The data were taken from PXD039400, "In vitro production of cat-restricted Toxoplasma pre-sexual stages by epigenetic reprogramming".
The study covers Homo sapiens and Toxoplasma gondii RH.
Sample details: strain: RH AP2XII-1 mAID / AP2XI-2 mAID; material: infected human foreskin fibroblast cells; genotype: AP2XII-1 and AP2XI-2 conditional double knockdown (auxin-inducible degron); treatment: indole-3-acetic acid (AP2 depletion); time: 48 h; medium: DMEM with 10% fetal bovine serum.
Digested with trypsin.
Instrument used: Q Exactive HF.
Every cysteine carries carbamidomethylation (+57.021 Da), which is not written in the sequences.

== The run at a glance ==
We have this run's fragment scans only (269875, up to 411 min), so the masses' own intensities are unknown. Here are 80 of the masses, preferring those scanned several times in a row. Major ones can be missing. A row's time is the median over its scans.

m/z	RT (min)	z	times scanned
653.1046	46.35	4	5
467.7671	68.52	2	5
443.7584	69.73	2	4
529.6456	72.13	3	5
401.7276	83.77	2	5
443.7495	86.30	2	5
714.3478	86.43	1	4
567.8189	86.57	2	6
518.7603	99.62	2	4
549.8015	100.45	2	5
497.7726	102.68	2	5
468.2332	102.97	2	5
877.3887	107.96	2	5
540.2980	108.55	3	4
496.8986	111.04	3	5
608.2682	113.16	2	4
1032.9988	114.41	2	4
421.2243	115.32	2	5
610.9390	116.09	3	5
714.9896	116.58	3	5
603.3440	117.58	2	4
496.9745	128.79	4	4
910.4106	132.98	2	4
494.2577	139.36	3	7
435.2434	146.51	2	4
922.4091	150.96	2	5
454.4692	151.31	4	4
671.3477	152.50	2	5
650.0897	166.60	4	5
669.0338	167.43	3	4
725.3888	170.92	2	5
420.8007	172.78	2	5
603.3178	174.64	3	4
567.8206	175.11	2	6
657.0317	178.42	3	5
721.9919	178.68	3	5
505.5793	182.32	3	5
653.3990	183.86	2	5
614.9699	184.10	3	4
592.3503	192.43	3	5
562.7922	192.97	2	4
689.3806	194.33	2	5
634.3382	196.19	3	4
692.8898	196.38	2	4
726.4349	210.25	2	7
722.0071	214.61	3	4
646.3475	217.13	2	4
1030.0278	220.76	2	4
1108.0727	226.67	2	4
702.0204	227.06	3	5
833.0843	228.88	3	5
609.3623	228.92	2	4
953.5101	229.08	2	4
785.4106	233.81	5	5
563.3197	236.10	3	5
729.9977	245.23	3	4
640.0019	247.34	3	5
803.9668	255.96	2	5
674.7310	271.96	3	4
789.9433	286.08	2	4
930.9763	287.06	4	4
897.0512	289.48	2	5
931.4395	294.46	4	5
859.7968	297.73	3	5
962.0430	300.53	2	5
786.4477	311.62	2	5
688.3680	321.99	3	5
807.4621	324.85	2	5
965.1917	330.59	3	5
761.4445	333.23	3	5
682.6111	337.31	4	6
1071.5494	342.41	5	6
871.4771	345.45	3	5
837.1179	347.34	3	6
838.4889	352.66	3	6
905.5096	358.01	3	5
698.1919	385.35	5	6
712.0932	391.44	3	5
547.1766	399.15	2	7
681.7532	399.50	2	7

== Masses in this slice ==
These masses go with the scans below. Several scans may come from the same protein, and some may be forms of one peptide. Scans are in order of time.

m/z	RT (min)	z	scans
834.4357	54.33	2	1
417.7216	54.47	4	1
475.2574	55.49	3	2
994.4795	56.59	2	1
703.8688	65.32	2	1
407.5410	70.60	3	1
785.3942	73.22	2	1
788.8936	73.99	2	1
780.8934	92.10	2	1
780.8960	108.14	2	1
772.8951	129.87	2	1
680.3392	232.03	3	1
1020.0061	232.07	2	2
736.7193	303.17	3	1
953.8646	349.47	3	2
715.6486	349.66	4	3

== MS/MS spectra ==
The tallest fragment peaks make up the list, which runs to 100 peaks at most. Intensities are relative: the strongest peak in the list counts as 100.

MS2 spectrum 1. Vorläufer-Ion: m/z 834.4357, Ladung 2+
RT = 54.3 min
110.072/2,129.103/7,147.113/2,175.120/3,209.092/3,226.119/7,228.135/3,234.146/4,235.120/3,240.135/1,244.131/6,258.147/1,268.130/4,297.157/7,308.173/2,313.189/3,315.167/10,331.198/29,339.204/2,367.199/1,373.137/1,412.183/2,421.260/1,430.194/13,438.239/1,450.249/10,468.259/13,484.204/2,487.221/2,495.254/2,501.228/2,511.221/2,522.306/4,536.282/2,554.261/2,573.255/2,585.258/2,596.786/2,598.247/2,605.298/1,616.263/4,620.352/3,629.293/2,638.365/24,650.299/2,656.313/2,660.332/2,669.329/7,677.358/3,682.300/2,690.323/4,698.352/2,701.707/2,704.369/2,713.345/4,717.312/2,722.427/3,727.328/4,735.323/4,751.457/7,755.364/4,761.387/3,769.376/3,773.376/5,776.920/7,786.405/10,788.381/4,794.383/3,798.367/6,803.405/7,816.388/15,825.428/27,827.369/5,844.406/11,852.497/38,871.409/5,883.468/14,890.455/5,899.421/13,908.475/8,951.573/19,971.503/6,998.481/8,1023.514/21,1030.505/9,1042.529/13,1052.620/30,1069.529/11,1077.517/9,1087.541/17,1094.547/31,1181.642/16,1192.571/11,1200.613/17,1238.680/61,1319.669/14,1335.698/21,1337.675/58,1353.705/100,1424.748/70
Peak annotations:
  147.11 y(1) +K
  234.15 y(2) +S
  331.20 y(3) +P
  468.26 y(4) +H
  638.37 y(6) +GI
  751.46 y(7) +I
  852.50 y(8) +T
  951.57 y(9) +V
  1052.62 y(10) +T
  1181.64 y(11) +E
  1238.68 y(12) +G
  1353.71 y(13) +N[Deamidated]
  677.36 y(13)^2
  1424.75 y(14) +A
  776.92 y(15)^2 +K
  244.13 b(2) +DK
  315.17 b(3) +A
  430.19 b(4) +N[Deamidated]
  487.22 b(5) +G
  616.26 b(6) +E
  717.31 b(7) +T
  816.39 b(8) +V
  1030.51 b(10) +TI
  1087.54 b(11) +G
  1200.61 b(12) +I
  1337.68 b(13) +H
  761.39 b(15)^2 +PS
  129.10 y(1)-H2O
  313.19 y(3)-H2O
  450.25 y(4)-H2O
  620.35 y(6)-H2O
  1335.70 y(13)-H2O
  704.37 y(14)-NH3^2
  226.12 b(2)-H2O
  297.16 b(3)-H2O
  412.18 b(4)-H2O
  598.25 b(6)-H2O
  798.37 b(8)-H2O
  899.42 b(9)-H2O
  1069.53 b(11)-H2O
  1319.67 b(13)-H2O
  660.33 b(13)-H2O^2
  788.38 a(8)
  825.43 precursor-H2O^2
  235.12 int(HP)
  308.17 int(GIH)
  373.14 int(AN[Deamidated]GE)
  421.26 int(IGIH)
  110.07 immonium H
Rank 1: DKAN[Deamidated]GETVTIGIHPSK (confidence 99%)
Protein: 60S ribosomal protein L26, putative (BN1205_003390, B6KH63, Toxoplasma gondii)

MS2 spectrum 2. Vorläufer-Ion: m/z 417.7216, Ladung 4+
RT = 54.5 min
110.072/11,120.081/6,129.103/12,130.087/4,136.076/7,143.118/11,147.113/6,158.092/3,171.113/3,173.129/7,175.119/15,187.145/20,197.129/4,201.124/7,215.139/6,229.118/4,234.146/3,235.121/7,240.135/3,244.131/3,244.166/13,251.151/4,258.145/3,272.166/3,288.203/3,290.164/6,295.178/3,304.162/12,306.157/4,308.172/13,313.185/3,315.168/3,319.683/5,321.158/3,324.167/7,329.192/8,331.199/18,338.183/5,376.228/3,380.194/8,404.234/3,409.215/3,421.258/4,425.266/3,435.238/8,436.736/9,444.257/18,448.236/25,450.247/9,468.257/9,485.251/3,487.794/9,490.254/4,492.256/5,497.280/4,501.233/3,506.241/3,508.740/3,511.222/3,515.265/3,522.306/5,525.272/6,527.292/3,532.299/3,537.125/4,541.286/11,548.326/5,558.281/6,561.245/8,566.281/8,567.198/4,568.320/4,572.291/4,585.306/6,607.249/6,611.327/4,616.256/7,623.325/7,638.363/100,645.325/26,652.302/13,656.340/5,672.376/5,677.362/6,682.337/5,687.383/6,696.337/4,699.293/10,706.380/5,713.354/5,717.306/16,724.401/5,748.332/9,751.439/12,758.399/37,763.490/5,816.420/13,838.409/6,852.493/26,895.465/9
Same neutral mass as scan 1, at another charge and at about the same time. Shared peaks include scan 1's b(7), y(1), y(2), y(3), y(4), y(6), y(8) and y(13)^2.
Peak annotations:
  147.11 y(1) +K
  234.15 y(2) +S
  331.20 y(3) +P
  468.26 y(4) +H
  638.36 y(6) +GI
  319.68 y(6)^2
  751.44 y(7) +I
  376.23 y(7)^2
  251.15 y(7)^3
  852.49 y(8) +T
  677.36 y(13)^2
  244.13 b(2) +DK
  315.17 b(3) +A
  616.26 b(6) +N[Deamidated]GE
  717.31 b(7) +T
  129.10 y(1)-H2O
  130.09 y(1)-NH3
  313.19 y(3)-H2O
  450.25 y(4)-H2O
  611.33 y(12)-NH3^2
  699.29 b(7)-H2O
  308.17 int(GIH)
  421.26 int(IGIH)
  435.24 int(IHPS)
  110.07 immonium H
Rank 1: DKAN[Deamidated]GETVTIGIHPSK (confidence 95%)
Protein: 60S ribosomal protein L26, putative (BN1205_003390, B6KH63, Toxoplasma gondii)

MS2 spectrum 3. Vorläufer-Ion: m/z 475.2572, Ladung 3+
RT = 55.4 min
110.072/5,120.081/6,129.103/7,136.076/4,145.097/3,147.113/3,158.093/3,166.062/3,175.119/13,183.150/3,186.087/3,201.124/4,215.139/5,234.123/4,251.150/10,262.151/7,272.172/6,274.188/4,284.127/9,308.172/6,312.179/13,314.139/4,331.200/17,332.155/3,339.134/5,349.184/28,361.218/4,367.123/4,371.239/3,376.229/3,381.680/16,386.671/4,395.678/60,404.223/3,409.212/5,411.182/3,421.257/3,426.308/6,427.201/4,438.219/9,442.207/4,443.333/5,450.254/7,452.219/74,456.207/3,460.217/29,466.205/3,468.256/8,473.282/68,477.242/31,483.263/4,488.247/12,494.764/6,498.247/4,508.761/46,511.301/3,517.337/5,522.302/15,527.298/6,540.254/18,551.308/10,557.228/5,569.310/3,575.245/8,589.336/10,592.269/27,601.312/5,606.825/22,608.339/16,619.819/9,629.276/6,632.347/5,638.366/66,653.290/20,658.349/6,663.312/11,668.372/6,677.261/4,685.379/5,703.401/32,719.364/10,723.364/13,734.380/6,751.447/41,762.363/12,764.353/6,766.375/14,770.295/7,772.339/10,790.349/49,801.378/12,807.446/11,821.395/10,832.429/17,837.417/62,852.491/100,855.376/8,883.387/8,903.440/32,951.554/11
Against scan 1, this peptide measures about 244.11 Da lighter. Recurring here: that scan's y(1), y(3), y(4), y(6), y(7), y(8) and y(9). Moved by the same mass: scan 1's b(4) to 186.09 (b(2) here).
Peak annotations:
  147.11 y(1) +K
  331.20 y(3) +PS
  468.26 y(4) +H
  638.37 y(6) +GI
  751.45 y(7) +I
  376.23 y(7)^2
  852.49 y(8) +T
  951.55 y(9) +V
  186.09 b(2) +AN
  129.10 y(1)-H2O
  450.25 y(4)-H2O
  158.09 a(2)
  110.07 immonium H
Rank 1: ANGETVTIGIHPSK (confidence 99%)
Protein: 60S ribosomal protein L26, putative (BN1205_003390, B6KH63, Toxoplasma gondii)

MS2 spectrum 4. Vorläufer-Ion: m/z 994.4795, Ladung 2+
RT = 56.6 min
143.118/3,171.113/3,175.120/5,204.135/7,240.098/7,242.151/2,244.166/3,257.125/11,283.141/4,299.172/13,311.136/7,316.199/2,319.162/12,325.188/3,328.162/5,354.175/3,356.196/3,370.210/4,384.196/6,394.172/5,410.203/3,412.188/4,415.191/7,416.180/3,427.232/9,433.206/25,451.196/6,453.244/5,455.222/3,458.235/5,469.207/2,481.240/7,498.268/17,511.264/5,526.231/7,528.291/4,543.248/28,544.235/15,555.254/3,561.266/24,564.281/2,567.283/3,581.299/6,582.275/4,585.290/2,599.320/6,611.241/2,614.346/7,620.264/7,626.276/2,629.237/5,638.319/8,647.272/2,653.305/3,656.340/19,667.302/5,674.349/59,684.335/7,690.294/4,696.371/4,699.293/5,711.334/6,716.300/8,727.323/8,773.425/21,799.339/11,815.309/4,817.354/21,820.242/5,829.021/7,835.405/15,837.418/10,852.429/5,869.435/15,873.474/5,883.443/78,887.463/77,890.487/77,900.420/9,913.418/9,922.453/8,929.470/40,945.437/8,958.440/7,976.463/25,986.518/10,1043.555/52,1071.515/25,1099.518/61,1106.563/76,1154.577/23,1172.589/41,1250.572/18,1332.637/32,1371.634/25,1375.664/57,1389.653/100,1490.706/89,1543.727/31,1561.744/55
Peak annotations:
  204.14 y(2) +GK
  319.16 y(3) +N[Deamidated]
  433.21 y(4) +N
  561.27 y(5) +Q
  674.35 y(6) +L
  773.43 y(7) +V
  887.46 y(8) +N
  986.52 y(9) +V
  1043.56 y(10) +G
  1172.59 y(11) +E
  1332.64 y(12) +C
  1389.65 y(13) +G
  1490.71 y(14) +T
  1561.74 y(15) +A
  171.11 b(2) +AV
  299.17 b(3) +Q
  427.23 b(4) +Q
  498.27 b(5) +A
  599.32 b(6) +T
  656.34 b(7) +G
  416.18 y(4)-NH3
  544.24 y(5)-NH3
  1154.58 y(11)-H2O
  1371.63 y(13)-H2O
  1543.73 y(15)-H2O
  900.42 y(17)-H2O^2
  410.20 b(4)-NH3
  481.24 b(5)-NH3
  581.30 b(6)-H2O
  638.32 b(7)-H2O
  799.34 b(8)-NH3
  143.12 a(2)
  242.15 int(LQ)
  257.13 int(QQ)
  328.16 int(QQA)
  356.20 int(VQQ)
  370.21 int(GVNV)
Rank 1: AVQQATGCEGVNVLQNN[Deamidated]GK (confidence 98%)
Protein: HIT domain-containing protein (BN1205_103460, B9PP50, Toxoplasma gondii)

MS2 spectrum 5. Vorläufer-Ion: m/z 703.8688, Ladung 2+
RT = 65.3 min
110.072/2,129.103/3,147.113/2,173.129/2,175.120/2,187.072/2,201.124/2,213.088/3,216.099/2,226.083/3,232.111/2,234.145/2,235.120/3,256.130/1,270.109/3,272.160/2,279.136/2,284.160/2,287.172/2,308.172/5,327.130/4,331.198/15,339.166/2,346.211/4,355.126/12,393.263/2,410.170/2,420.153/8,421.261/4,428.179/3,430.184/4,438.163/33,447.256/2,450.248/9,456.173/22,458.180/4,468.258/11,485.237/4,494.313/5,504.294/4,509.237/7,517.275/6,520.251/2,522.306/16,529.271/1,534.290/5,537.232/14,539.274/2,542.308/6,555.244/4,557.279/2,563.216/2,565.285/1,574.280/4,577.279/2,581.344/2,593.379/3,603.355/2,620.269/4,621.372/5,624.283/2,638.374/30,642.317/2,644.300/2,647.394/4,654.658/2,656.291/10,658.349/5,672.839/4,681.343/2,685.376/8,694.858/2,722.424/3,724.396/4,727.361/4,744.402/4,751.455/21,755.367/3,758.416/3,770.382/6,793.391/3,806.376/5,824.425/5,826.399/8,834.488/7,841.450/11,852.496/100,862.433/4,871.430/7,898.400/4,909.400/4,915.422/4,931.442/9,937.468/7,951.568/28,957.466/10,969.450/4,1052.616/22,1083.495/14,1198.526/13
Compared with scan 3, this peptide measures about 17.03 Da lighter. The peaks in common include scan 3's y(1), y(3), y(4), y(7), y(8) and y(9).
Peak annotations:
  147.11 y(1) +K
  234.15 y(2) +S
  331.20 y(3) +P
  468.26 y(4) +H
  581.34 y(5) +I
  751.46 y(7) +IG
  852.50 y(8) +T
  951.57 y(9) +V
  1052.62 y(10) +T
  226.08 b(3) +AN[Ammonia-loss]G
  355.13 b(4) +E
  456.17 b(5) +T
  555.24 b(6) +V
  656.29 b(7) +T
  826.40 b(9) +IG
  129.10 y(1)-H2O
  450.25 y(4)-H2O
  834.49 y(8)-H2O
  438.16 b(5)-H2O
  537.23 b(6)-H2O
  327.13 a(4)
  428.18 a(5)
  694.86 precursor-H2O^2
  173.13 int(TV-CO)
  187.07 int(GE)
  201.12 int(TV)
  235.12 int(HP)
  272.16 int(TIG)
  308.17 int(GIH)
  421.26 int(IGIH)
  110.07 immonium H
Rank 1: AN[Ammonia-loss]GETVTIGIHPSK (confidence 70%)
Protein: 60S ribosomal protein L26, putative (BN1205_003390, B6KH63, Toxoplasma gondii), if the peptide is right

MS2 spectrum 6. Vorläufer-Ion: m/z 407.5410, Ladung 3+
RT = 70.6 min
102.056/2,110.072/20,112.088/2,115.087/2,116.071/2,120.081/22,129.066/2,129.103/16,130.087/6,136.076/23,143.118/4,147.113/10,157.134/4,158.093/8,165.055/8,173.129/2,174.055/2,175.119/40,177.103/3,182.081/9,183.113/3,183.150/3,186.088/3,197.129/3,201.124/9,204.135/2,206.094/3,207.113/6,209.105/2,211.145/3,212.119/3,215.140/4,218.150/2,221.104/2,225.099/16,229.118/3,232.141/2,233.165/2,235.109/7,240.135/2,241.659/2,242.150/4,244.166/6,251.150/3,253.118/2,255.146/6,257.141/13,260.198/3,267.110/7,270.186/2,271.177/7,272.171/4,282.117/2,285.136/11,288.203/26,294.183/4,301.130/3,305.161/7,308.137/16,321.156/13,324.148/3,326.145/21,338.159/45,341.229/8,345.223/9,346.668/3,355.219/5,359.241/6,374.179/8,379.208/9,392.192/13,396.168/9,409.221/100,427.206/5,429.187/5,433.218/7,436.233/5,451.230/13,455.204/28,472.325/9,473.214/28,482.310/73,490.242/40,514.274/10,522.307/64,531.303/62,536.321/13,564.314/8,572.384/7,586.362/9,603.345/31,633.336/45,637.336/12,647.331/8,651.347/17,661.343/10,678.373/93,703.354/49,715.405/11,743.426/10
Peak annotations:
  175.12 y(1) +R
  409.22 y(3) +AY
  522.31 y(4) +L
  651.35 y(5) +E
  225.10 b(2) +SH
  326.15 b(3) +T
  473.21 b(4) +F
  158.09 y(1)-NH3
  321.16 y(2)-NH3
  392.19 y(3)-NH3
  633.34 y(5)-H2O
  308.14 b(3)-H2O
  455.20 b(4)-H2O
  433.22 b(8)-H2O^2
  102.06 immonium E
  110.07 immonium H
  112.09 immonium R-NH3
  120.08 immonium F
  136.08 immonium Y
Rank 1: SHTFPELAYR (confidence 99%)
Protein: Phenylalanine--tRNA ligase beta subunit (FARSB, Q9NSD9, Homo sapiens)

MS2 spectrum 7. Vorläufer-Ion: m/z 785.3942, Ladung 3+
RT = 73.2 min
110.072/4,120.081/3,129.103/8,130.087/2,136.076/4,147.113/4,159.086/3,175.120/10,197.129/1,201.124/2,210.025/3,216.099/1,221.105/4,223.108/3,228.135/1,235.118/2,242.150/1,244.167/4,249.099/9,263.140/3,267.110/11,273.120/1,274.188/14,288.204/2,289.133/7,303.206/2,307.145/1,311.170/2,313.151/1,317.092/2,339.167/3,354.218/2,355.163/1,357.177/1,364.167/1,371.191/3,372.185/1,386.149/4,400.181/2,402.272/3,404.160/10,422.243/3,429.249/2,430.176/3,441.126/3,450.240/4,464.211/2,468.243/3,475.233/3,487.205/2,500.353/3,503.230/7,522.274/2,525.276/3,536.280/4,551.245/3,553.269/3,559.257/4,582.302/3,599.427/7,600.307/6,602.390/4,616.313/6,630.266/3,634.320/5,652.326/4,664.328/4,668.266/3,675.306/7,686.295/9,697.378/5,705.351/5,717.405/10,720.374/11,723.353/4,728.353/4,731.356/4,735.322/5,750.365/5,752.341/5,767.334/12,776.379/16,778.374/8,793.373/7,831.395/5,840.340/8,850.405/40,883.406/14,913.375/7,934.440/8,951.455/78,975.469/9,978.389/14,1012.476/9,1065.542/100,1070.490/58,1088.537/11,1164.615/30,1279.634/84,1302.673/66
Peak annotations: -
Rank 1: unidentified

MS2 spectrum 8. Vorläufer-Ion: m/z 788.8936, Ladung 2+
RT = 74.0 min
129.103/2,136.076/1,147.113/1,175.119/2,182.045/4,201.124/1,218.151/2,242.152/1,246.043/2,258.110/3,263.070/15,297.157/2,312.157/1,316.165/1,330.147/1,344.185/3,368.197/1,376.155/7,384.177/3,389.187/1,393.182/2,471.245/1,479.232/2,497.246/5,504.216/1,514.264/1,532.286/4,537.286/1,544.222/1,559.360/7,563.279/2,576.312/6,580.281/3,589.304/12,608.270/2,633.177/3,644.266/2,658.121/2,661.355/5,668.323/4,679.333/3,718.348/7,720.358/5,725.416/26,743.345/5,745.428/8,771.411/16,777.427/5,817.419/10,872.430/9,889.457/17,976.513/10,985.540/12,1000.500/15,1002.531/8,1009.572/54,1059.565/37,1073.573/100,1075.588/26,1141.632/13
Peak annotations:
  147.11 y(1) +K
  218.15 y(2) +A
  777.43 y(7)
  976.51 y(9) +AQ
  1073.57 y(10) +P
  537.29 y(10)^2
  263.07 b(2) +DM[Oxidation]
  376.16 b(3) +I
  504.22 b(4) +Q
  129.10 y(1)-H2O
  201.12 y(2)-NH3
  1009.57 y(10)-CH4SO
  312.16 b(3)-CH4SO
  297.16 int(QPA)
  368.20 int(PAQA)
  389.19 int(M[Oxidation]IQ)
Rank 1: DM[Oxidation]IQPAQAEM[Oxidation]VLAK (confidence 99%)
Protein: HIT domain-containing protein (BN1205_103460, B9PP50, Toxoplasma gondii)

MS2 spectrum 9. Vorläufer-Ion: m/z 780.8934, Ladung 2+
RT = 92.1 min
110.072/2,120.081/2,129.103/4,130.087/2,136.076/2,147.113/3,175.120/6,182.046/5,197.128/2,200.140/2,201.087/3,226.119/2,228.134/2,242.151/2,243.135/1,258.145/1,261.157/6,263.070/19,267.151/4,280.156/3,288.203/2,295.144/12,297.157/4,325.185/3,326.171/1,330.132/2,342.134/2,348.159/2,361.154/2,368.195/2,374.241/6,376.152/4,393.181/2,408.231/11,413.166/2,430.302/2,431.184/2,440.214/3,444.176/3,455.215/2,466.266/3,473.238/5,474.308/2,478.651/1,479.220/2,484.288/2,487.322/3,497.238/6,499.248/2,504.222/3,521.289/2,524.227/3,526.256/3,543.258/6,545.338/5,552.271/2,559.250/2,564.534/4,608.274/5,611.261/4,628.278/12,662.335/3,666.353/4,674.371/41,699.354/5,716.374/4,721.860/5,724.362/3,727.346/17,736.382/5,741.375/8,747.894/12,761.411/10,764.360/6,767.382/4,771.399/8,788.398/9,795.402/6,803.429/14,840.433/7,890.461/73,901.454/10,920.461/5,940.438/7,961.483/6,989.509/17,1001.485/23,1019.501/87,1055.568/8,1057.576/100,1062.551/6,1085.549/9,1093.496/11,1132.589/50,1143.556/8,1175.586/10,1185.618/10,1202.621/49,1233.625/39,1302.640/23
Against scan 8, the neutral mass is about 16.00 Da lighter. Shared peaks include that scan's b(2), b(3), b(4) and y(1). Shifted by that mass: scan 8's y(7) to 761.41, y(10) to 1057.58.
Peak annotations:
  147.11 y(1) +K
  430.30 y(4) +VLA
  761.41 y(7) +AEM
  1057.58 y(10) +PAQ
  1185.62 y(11) +Q
  263.07 b(2) +DM[Oxidation]
  376.15 b(3) +I
  504.22 b(4) +Q
  129.10 y(1)-H2O
  130.09 y(1)-NH3
  200.14 y(2)-H2O
  440.21 b(4)-CH4SO
  348.16 a(3)
Rank 1: DM[Oxidation]IQPAQAEMVLAK (confidence 90%)
Protein: HIT domain-containing protein (BN1205_103460, B9PP50, Toxoplasma gondii)
Apparently also in the isolation window: AEETLESEEASLVR, 2+, precursor 781.88. Ions: y(1) 175.12, b(2) 201.09, b(3) 330.13, y(5) 545.34, y(7) 803.43, y(8) 890.46, y(9) 1019.50, y(10) 1132.59, y(11) 1233.63

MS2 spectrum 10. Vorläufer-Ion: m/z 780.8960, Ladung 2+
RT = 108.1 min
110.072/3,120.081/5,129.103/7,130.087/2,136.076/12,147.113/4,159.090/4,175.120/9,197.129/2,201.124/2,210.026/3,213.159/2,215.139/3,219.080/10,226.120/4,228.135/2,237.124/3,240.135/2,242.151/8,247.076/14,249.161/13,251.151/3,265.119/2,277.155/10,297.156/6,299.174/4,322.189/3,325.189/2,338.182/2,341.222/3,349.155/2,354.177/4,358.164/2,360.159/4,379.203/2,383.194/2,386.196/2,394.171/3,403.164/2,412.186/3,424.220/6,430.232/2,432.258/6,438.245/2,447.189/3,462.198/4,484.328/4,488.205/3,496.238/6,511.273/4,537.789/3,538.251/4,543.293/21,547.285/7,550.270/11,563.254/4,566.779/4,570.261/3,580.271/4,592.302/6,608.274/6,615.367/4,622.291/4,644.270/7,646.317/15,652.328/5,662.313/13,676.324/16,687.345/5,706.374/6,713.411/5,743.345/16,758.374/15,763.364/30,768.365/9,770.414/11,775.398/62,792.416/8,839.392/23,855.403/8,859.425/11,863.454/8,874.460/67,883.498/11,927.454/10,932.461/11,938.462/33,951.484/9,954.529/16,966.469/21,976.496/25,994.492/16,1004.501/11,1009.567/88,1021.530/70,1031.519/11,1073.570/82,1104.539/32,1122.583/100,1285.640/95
Compared with scan 8, this peptide measures about 16.00 Da lighter. Recurring here: that scan's y(1), y(9) and y(10). Moved by the same mass: scan 8's b(2) to 247.08, b(3) to 360.16.
Peak annotations:
  147.11 y(1) +K
  706.37 y(6)
  976.50 y(9) +AQA
  1073.57 y(10) +P
  247.08 b(2) +DM
  360.16 b(3) +I
  855.40 b(8)
  129.10 y(1)-H2O
  130.09 y(1)-NH3
  201.12 y(2)-NH3
  1009.57 y(10)-CH4SO
  592.30 y(11)-H2O^2
  219.08 a(2)
Rank 1: DMIQPAQAEM[Oxidation]VLAK (confidence 90%)
Protein: HIT domain-containing protein (BN1205_103460, B9PP50, Toxoplasma gondii)
Apparently also in the isolation window: YLYTFVVEDREK, 2+, precursor 781.40. Ions: b(2) 277.16, y(3) 432.26, y(4) 547.29, y(5) 676.32, y(6) 775.40, y(7) 874.46, y(8) 1021.53, y(9) 1122.58, y(10) 1285.64

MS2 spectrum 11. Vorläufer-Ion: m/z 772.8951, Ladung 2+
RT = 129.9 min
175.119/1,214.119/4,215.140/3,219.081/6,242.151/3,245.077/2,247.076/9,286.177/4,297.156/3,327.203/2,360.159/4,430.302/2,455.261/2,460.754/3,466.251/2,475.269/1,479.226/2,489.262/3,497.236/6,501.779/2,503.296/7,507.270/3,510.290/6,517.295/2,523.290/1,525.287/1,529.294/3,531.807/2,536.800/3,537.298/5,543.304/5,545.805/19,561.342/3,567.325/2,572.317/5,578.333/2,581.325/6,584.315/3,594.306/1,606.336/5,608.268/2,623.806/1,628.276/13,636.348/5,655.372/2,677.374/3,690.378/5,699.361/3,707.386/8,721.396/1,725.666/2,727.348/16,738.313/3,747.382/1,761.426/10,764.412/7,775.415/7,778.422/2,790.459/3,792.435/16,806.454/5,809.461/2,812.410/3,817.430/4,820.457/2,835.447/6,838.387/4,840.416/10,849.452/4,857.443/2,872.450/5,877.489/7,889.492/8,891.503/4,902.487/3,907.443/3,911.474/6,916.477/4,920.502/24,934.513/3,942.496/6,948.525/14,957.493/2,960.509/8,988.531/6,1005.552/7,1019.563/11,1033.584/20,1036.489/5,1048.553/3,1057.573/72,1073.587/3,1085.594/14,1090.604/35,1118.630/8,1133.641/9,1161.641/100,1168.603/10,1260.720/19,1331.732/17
Relative to scan 9, the neutral mass is about 16.00 Da lighter. Shared peaks include that scan's y(4), y(7) and y(10). Shifted by that mass: that scan's b(2) to 247.08, b(3) to 360.16.
Peak annotations:
  430.30 y(4)
  561.34 y(5) +M
  690.38 y(6) +E
  761.43 y(7) +A
  889.49 y(8) +Q
  960.51 y(9) +A
  1057.57 y(10) +P
  529.29 y(10)^2
  247.08 b(2) +DM
  360.16 b(3) +I
  872.45 y(8)-NH3
  942.50 y(9)-H2O
  1168.60 y(11)-NH3
  584.32 y(11)-H2O^2
  838.39 b(8)-NH3
  219.08 a(2)
  297.16 int(QPA)
  497.24 int(PAQAE)
  628.28 int(PAQAEM)
Rank 1: DMIQPAQAEMVLAK (confidence 99%)
Protein: HIT domain-containing protein (BN1205_103460, B9PP50, Toxoplasma gondii)

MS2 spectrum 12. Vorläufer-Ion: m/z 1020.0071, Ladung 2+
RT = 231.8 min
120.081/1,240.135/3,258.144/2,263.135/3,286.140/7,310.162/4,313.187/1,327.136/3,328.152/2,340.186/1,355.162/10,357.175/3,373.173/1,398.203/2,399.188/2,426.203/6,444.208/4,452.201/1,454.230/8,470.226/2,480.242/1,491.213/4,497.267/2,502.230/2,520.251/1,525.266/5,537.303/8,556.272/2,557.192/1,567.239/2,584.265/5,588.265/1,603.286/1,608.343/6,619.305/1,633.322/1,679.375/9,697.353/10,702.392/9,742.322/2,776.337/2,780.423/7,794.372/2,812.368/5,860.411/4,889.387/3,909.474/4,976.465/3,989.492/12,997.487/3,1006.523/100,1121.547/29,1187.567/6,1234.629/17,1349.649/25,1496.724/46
Peak annotations:
  537.30 y(4)
  608.34 y(5) +A
  679.38 y(6) +A
  780.42 y(7) +T
  909.47 y(8) +E
  1006.52 y(9) +P
  1121.55 y(10) +D
  1234.63 y(11) +L
  1349.65 y(12) +D
  1496.72 y(13) +F
  286.14 b(3) +ADV
  357.18 b(4) +A
  444.21 b(5) +S
  989.49 y(9)-NH3
  426.20 b(5)-H2O
  525.27 b(6)-H2O
  258.14 a(3)
  328.15 int(PET)
  373.17 int(DVAS)
  399.19 int(PETA)
  470.23 int(PETAA)
  491.21 int(FDLD)
  584.27 int(PETAAN)
  120.08 immonium F
Rank 1: ADVASVFDLDPETAANLYK (confidence 99%)
Protein: HIT domain-containing protein (BN1205_103460, B9PP50, Toxoplasma gondii)

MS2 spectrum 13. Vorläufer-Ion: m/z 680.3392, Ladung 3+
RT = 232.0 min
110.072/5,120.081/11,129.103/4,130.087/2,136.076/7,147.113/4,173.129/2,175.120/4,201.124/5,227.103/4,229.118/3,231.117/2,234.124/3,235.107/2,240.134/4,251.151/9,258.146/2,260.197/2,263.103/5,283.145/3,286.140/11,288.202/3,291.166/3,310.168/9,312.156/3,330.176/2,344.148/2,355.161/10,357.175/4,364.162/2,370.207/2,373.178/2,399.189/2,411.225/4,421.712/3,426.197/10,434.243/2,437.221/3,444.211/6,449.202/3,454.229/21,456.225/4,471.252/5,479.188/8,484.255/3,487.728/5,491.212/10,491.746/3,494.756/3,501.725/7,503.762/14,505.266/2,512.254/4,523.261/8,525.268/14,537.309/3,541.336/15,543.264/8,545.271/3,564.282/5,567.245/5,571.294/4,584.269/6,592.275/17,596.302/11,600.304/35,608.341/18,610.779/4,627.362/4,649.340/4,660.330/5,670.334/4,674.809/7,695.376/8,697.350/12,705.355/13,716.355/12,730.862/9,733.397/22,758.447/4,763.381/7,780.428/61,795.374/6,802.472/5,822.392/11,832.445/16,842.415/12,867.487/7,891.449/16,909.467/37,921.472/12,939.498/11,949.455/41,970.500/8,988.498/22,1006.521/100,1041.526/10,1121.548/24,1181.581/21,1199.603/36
Same neutral mass as scan 12, at another charge and at about the same time. Recurring here: scan 12's b(4), b(5), y(4), y(5), y(7), y(8), y(9) and y(10).
Peak annotations:
  147.11 y(1) +K
  537.31 y(4) +NLY
  608.34 y(5) +A
  780.43 y(7) +TA
  909.47 y(8) +E
  1006.52 y(9) +P
  503.76 y(9)^2
  1121.55 y(10) +D
  286.14 b(3) +ADV
  357.18 b(4) +A
  444.21 b(5) +S
  129.10 y(1)-H2O
  130.09 y(1)-NH3
  891.45 y(8)-H2O
  988.50 y(9)-H2O
  494.76 y(9)-H2O^2
  426.20 b(5)-H2O
  525.27 b(6)-H2O
  258.15 a(3)
  344.15 int(DLD)
  370.21 int(AANL)
  399.19 int(PETA)
  449.20 int(SVFD)
  491.21 int(FDLD)
  584.27 int(PETAAN)
  120.08 immonium F
  136.08 immonium Y
Rank 1: ADVASVFDLDPETAANLYK (confidence 99%)
Protein: HIT domain-containing protein (BN1205_103460, B9PP50, Toxoplasma gondii)

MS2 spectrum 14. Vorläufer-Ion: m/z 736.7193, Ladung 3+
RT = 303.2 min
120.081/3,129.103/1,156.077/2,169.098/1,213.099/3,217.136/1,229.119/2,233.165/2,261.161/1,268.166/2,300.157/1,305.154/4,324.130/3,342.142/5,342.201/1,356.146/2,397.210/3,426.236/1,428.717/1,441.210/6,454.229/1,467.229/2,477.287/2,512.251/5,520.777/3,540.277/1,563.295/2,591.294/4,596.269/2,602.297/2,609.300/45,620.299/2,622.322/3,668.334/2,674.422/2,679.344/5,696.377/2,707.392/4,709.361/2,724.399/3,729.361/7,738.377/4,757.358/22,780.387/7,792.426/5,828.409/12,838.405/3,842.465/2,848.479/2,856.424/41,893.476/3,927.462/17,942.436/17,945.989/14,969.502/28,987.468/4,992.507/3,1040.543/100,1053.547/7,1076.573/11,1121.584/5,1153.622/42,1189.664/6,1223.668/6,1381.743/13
Peak annotations:
  156.08 y(1) +H
  213.10 y(2) +G
  342.14 y(3) +E
  441.21 y(4) +V
  512.25 y(5) +A
  609.30 y(6) +P
  305.15 y(6)^2
  942.44 y(9) +DAF
  261.16 b(2) +IF
  620.30 b(5) +ETE
  757.36 b(6) +H
  856.42 b(7) +V
  428.72 b(7)^2
  969.50 b(8) +I
  1040.54 b(9) +A
  520.78 b(9)^2
  1153.62 b(10) +I
  1381.74 b(12) +LD
  324.13 y(3)-H2O
  591.29 y(6)-H2O
  838.41 b(7)-H2O
  233.17 a(2)
  729.36 a(6)
  169.10 int(PA)
  229.12 int(LD)
  268.17 int(PAV)
  300.16 int(LDA)
  342.20 int(ILD)
  397.21 int(PAVE)
  454.23 int(PAVEG)
  467.23 int(TEHV)
  120.08 immonium F
Rank 1: IFETEHVIAILDAFPAVEGH (confidence 99%)
Protein: HIT domain-containing protein (BN1205_103460, B9PP50, Toxoplasma gondii)

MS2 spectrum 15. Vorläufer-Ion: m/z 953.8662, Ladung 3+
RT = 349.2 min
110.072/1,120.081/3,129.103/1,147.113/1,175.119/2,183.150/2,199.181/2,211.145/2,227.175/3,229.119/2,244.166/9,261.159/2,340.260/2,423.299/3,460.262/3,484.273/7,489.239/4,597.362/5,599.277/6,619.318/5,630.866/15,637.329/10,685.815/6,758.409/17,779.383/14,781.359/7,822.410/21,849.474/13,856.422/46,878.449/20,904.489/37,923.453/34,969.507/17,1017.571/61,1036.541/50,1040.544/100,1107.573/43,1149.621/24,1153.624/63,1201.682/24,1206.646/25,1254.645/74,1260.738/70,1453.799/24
Compared with scan 14, this peptide measures about 651.44 Da heavier. Shared peaks include that scan's b(2), b(7), b(8), b(9) and b(10). Shifted by that mass, divided by the ion's charge: that scan's y(6) to 1260.74 (y(12) here), y(6)^2 to 630.87 (y(12)^2 here).
Peak annotations:
  147.11 y(1) +K
  244.17 y(2) +P
  1260.74 y(12)
  630.87 y(12)^2
  261.16 b(2) +IF
  856.42 b(7)
  969.51 b(8) +I
  1040.54 b(9) +A
  1153.62 b(10) +I
  129.10 y(1)-H2O
  340.26 int(LLI)
  110.07 immonium H
  120.08 immonium F
Rank 1: IFETEHVIAILDAFPAVEGHSLLIPK (confidence 90%)
Protein: HIT domain-containing protein (BN1205_103460, B9PP50, Toxoplasma gondii)

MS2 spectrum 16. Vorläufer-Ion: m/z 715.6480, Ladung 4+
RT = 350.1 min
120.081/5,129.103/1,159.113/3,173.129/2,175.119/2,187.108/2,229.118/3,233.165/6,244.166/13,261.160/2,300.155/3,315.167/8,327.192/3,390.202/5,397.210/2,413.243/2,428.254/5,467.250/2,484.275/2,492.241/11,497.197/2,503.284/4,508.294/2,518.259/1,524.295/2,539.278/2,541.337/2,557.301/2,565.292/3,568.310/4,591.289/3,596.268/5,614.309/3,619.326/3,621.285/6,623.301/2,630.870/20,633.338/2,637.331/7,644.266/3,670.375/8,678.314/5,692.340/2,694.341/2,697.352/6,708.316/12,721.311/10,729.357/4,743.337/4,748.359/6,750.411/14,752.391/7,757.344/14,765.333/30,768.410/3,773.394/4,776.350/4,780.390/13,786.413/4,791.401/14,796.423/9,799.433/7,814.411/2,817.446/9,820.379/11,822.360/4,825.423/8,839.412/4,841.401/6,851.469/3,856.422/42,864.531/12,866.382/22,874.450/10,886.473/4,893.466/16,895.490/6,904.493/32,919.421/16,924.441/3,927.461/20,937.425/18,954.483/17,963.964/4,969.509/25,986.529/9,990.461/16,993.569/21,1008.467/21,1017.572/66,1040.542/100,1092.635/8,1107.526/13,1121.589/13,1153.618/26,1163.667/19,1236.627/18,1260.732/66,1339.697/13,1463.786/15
The same neutral mass as scan 15, at another charge. Shared peaks include scan 15's b(2), b(7), b(8), b(9), b(10), y(2), y(12) and y(12)^2.
Peak annotations:
  244.17 y(2) +PK
  864.53 y(8)
  993.57 y(9) +E
  1092.64 y(10) +V
  1163.67 y(11) +A
  1260.73 y(12) +P
  630.87 y(12)^2
  261.16 b(2) +IF
  390.20 b(3) +E
  757.34 b(6) +TEH
  856.42 b(7) +V
  969.51 b(8) +I
  1040.54 b(9) +A
  1153.62 b(10) +I
  129.10 y(1)-H2O
  568.31 b(10)-H2O^2
  233.17 a(2)
  729.36 a(6)
  300.16 int(LDA)
  397.21 int(PAVE)
  497.20 int(ETEH)
  591.29 int(PAVEGH)
  120.08 immonium F
Rank 1: IFETEHVIAILDAFPAVEGHSLLIPK (confidence 99%)
Protein: HIT domain-containing protein (BN1205_103460, B9PP50, Toxoplasma gondii)

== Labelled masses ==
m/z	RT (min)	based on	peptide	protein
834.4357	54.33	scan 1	DKAN[Deamidated]GETVTIGIHPSK	60S ribosomal protein L26, putative (B6KH63)
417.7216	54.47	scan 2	DKAN[Deamidated]GETVTIGIHPSK	60S ribosomal protein L26, putative (B6KH63)
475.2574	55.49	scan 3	ANGETVTIGIHPSK	60S ribosomal protein L26, putative (B6KH63)
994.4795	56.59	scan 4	AVQQATGCEGVNVLQNN[Deamidated]GK	HIT domain-containing protein (B9PP50)
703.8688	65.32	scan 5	AN[Ammonia-loss]GETVTIGIHPSK (uncertain)	60S ribosomal protein L26, putative (B6KH63), if the peptide is right
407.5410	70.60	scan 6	SHTFPELAYR	FARSB
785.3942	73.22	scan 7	unknown	-
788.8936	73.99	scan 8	DM[Oxidation]IQPAQAEM[Oxidation]VLAK	HIT domain-containing protein (B9PP50)
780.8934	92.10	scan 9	DM[Oxidation]IQPAQAEMVLAK	HIT domain-containing protein (B9PP50)
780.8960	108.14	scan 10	DMIQPAQAEM[Oxidation]VLAK	HIT domain-containing protein (B9PP50)
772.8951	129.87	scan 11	DMIQPAQAEMVLAK	HIT domain-containing protein (B9PP50)
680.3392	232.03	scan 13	ADVASVFDLDPETAANLYK	HIT domain-containing protein (B9PP50)
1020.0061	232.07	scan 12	ADVASVFDLDPETAANLYK	HIT domain-containing protein (B9PP50)
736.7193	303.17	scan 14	IFETEHVIAILDAFPAVEGH	HIT domain-containing protein (B9PP50)
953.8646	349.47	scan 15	IFETEHVIAILDAFPAVEGHSLLIPK	HIT domain-containing protein (B9PP50)
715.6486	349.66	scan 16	IFETEHVIAILDAFPAVEGHSLLIPK	HIT domain-containing protein (B9PP50)

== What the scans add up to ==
- Scans 1, 2 and 3: 2 peptides of 60S ribosomal protein L26, putative (BN1205_003390, B6KH63, Toxoplasma gondii). These scans cover residues 87-102 of its 141 residues. Scan 5 may belong here too.
- Scans 4, 8, 9, 10, 11, 12, 13, 14, 15 and 16: 5 peptides of HIT domain-containing protein (BN1205_103460, B9PP50, Toxoplasma gondii). These scans cover residues 157-201, 209-227 and 258-271 of its 276 residues.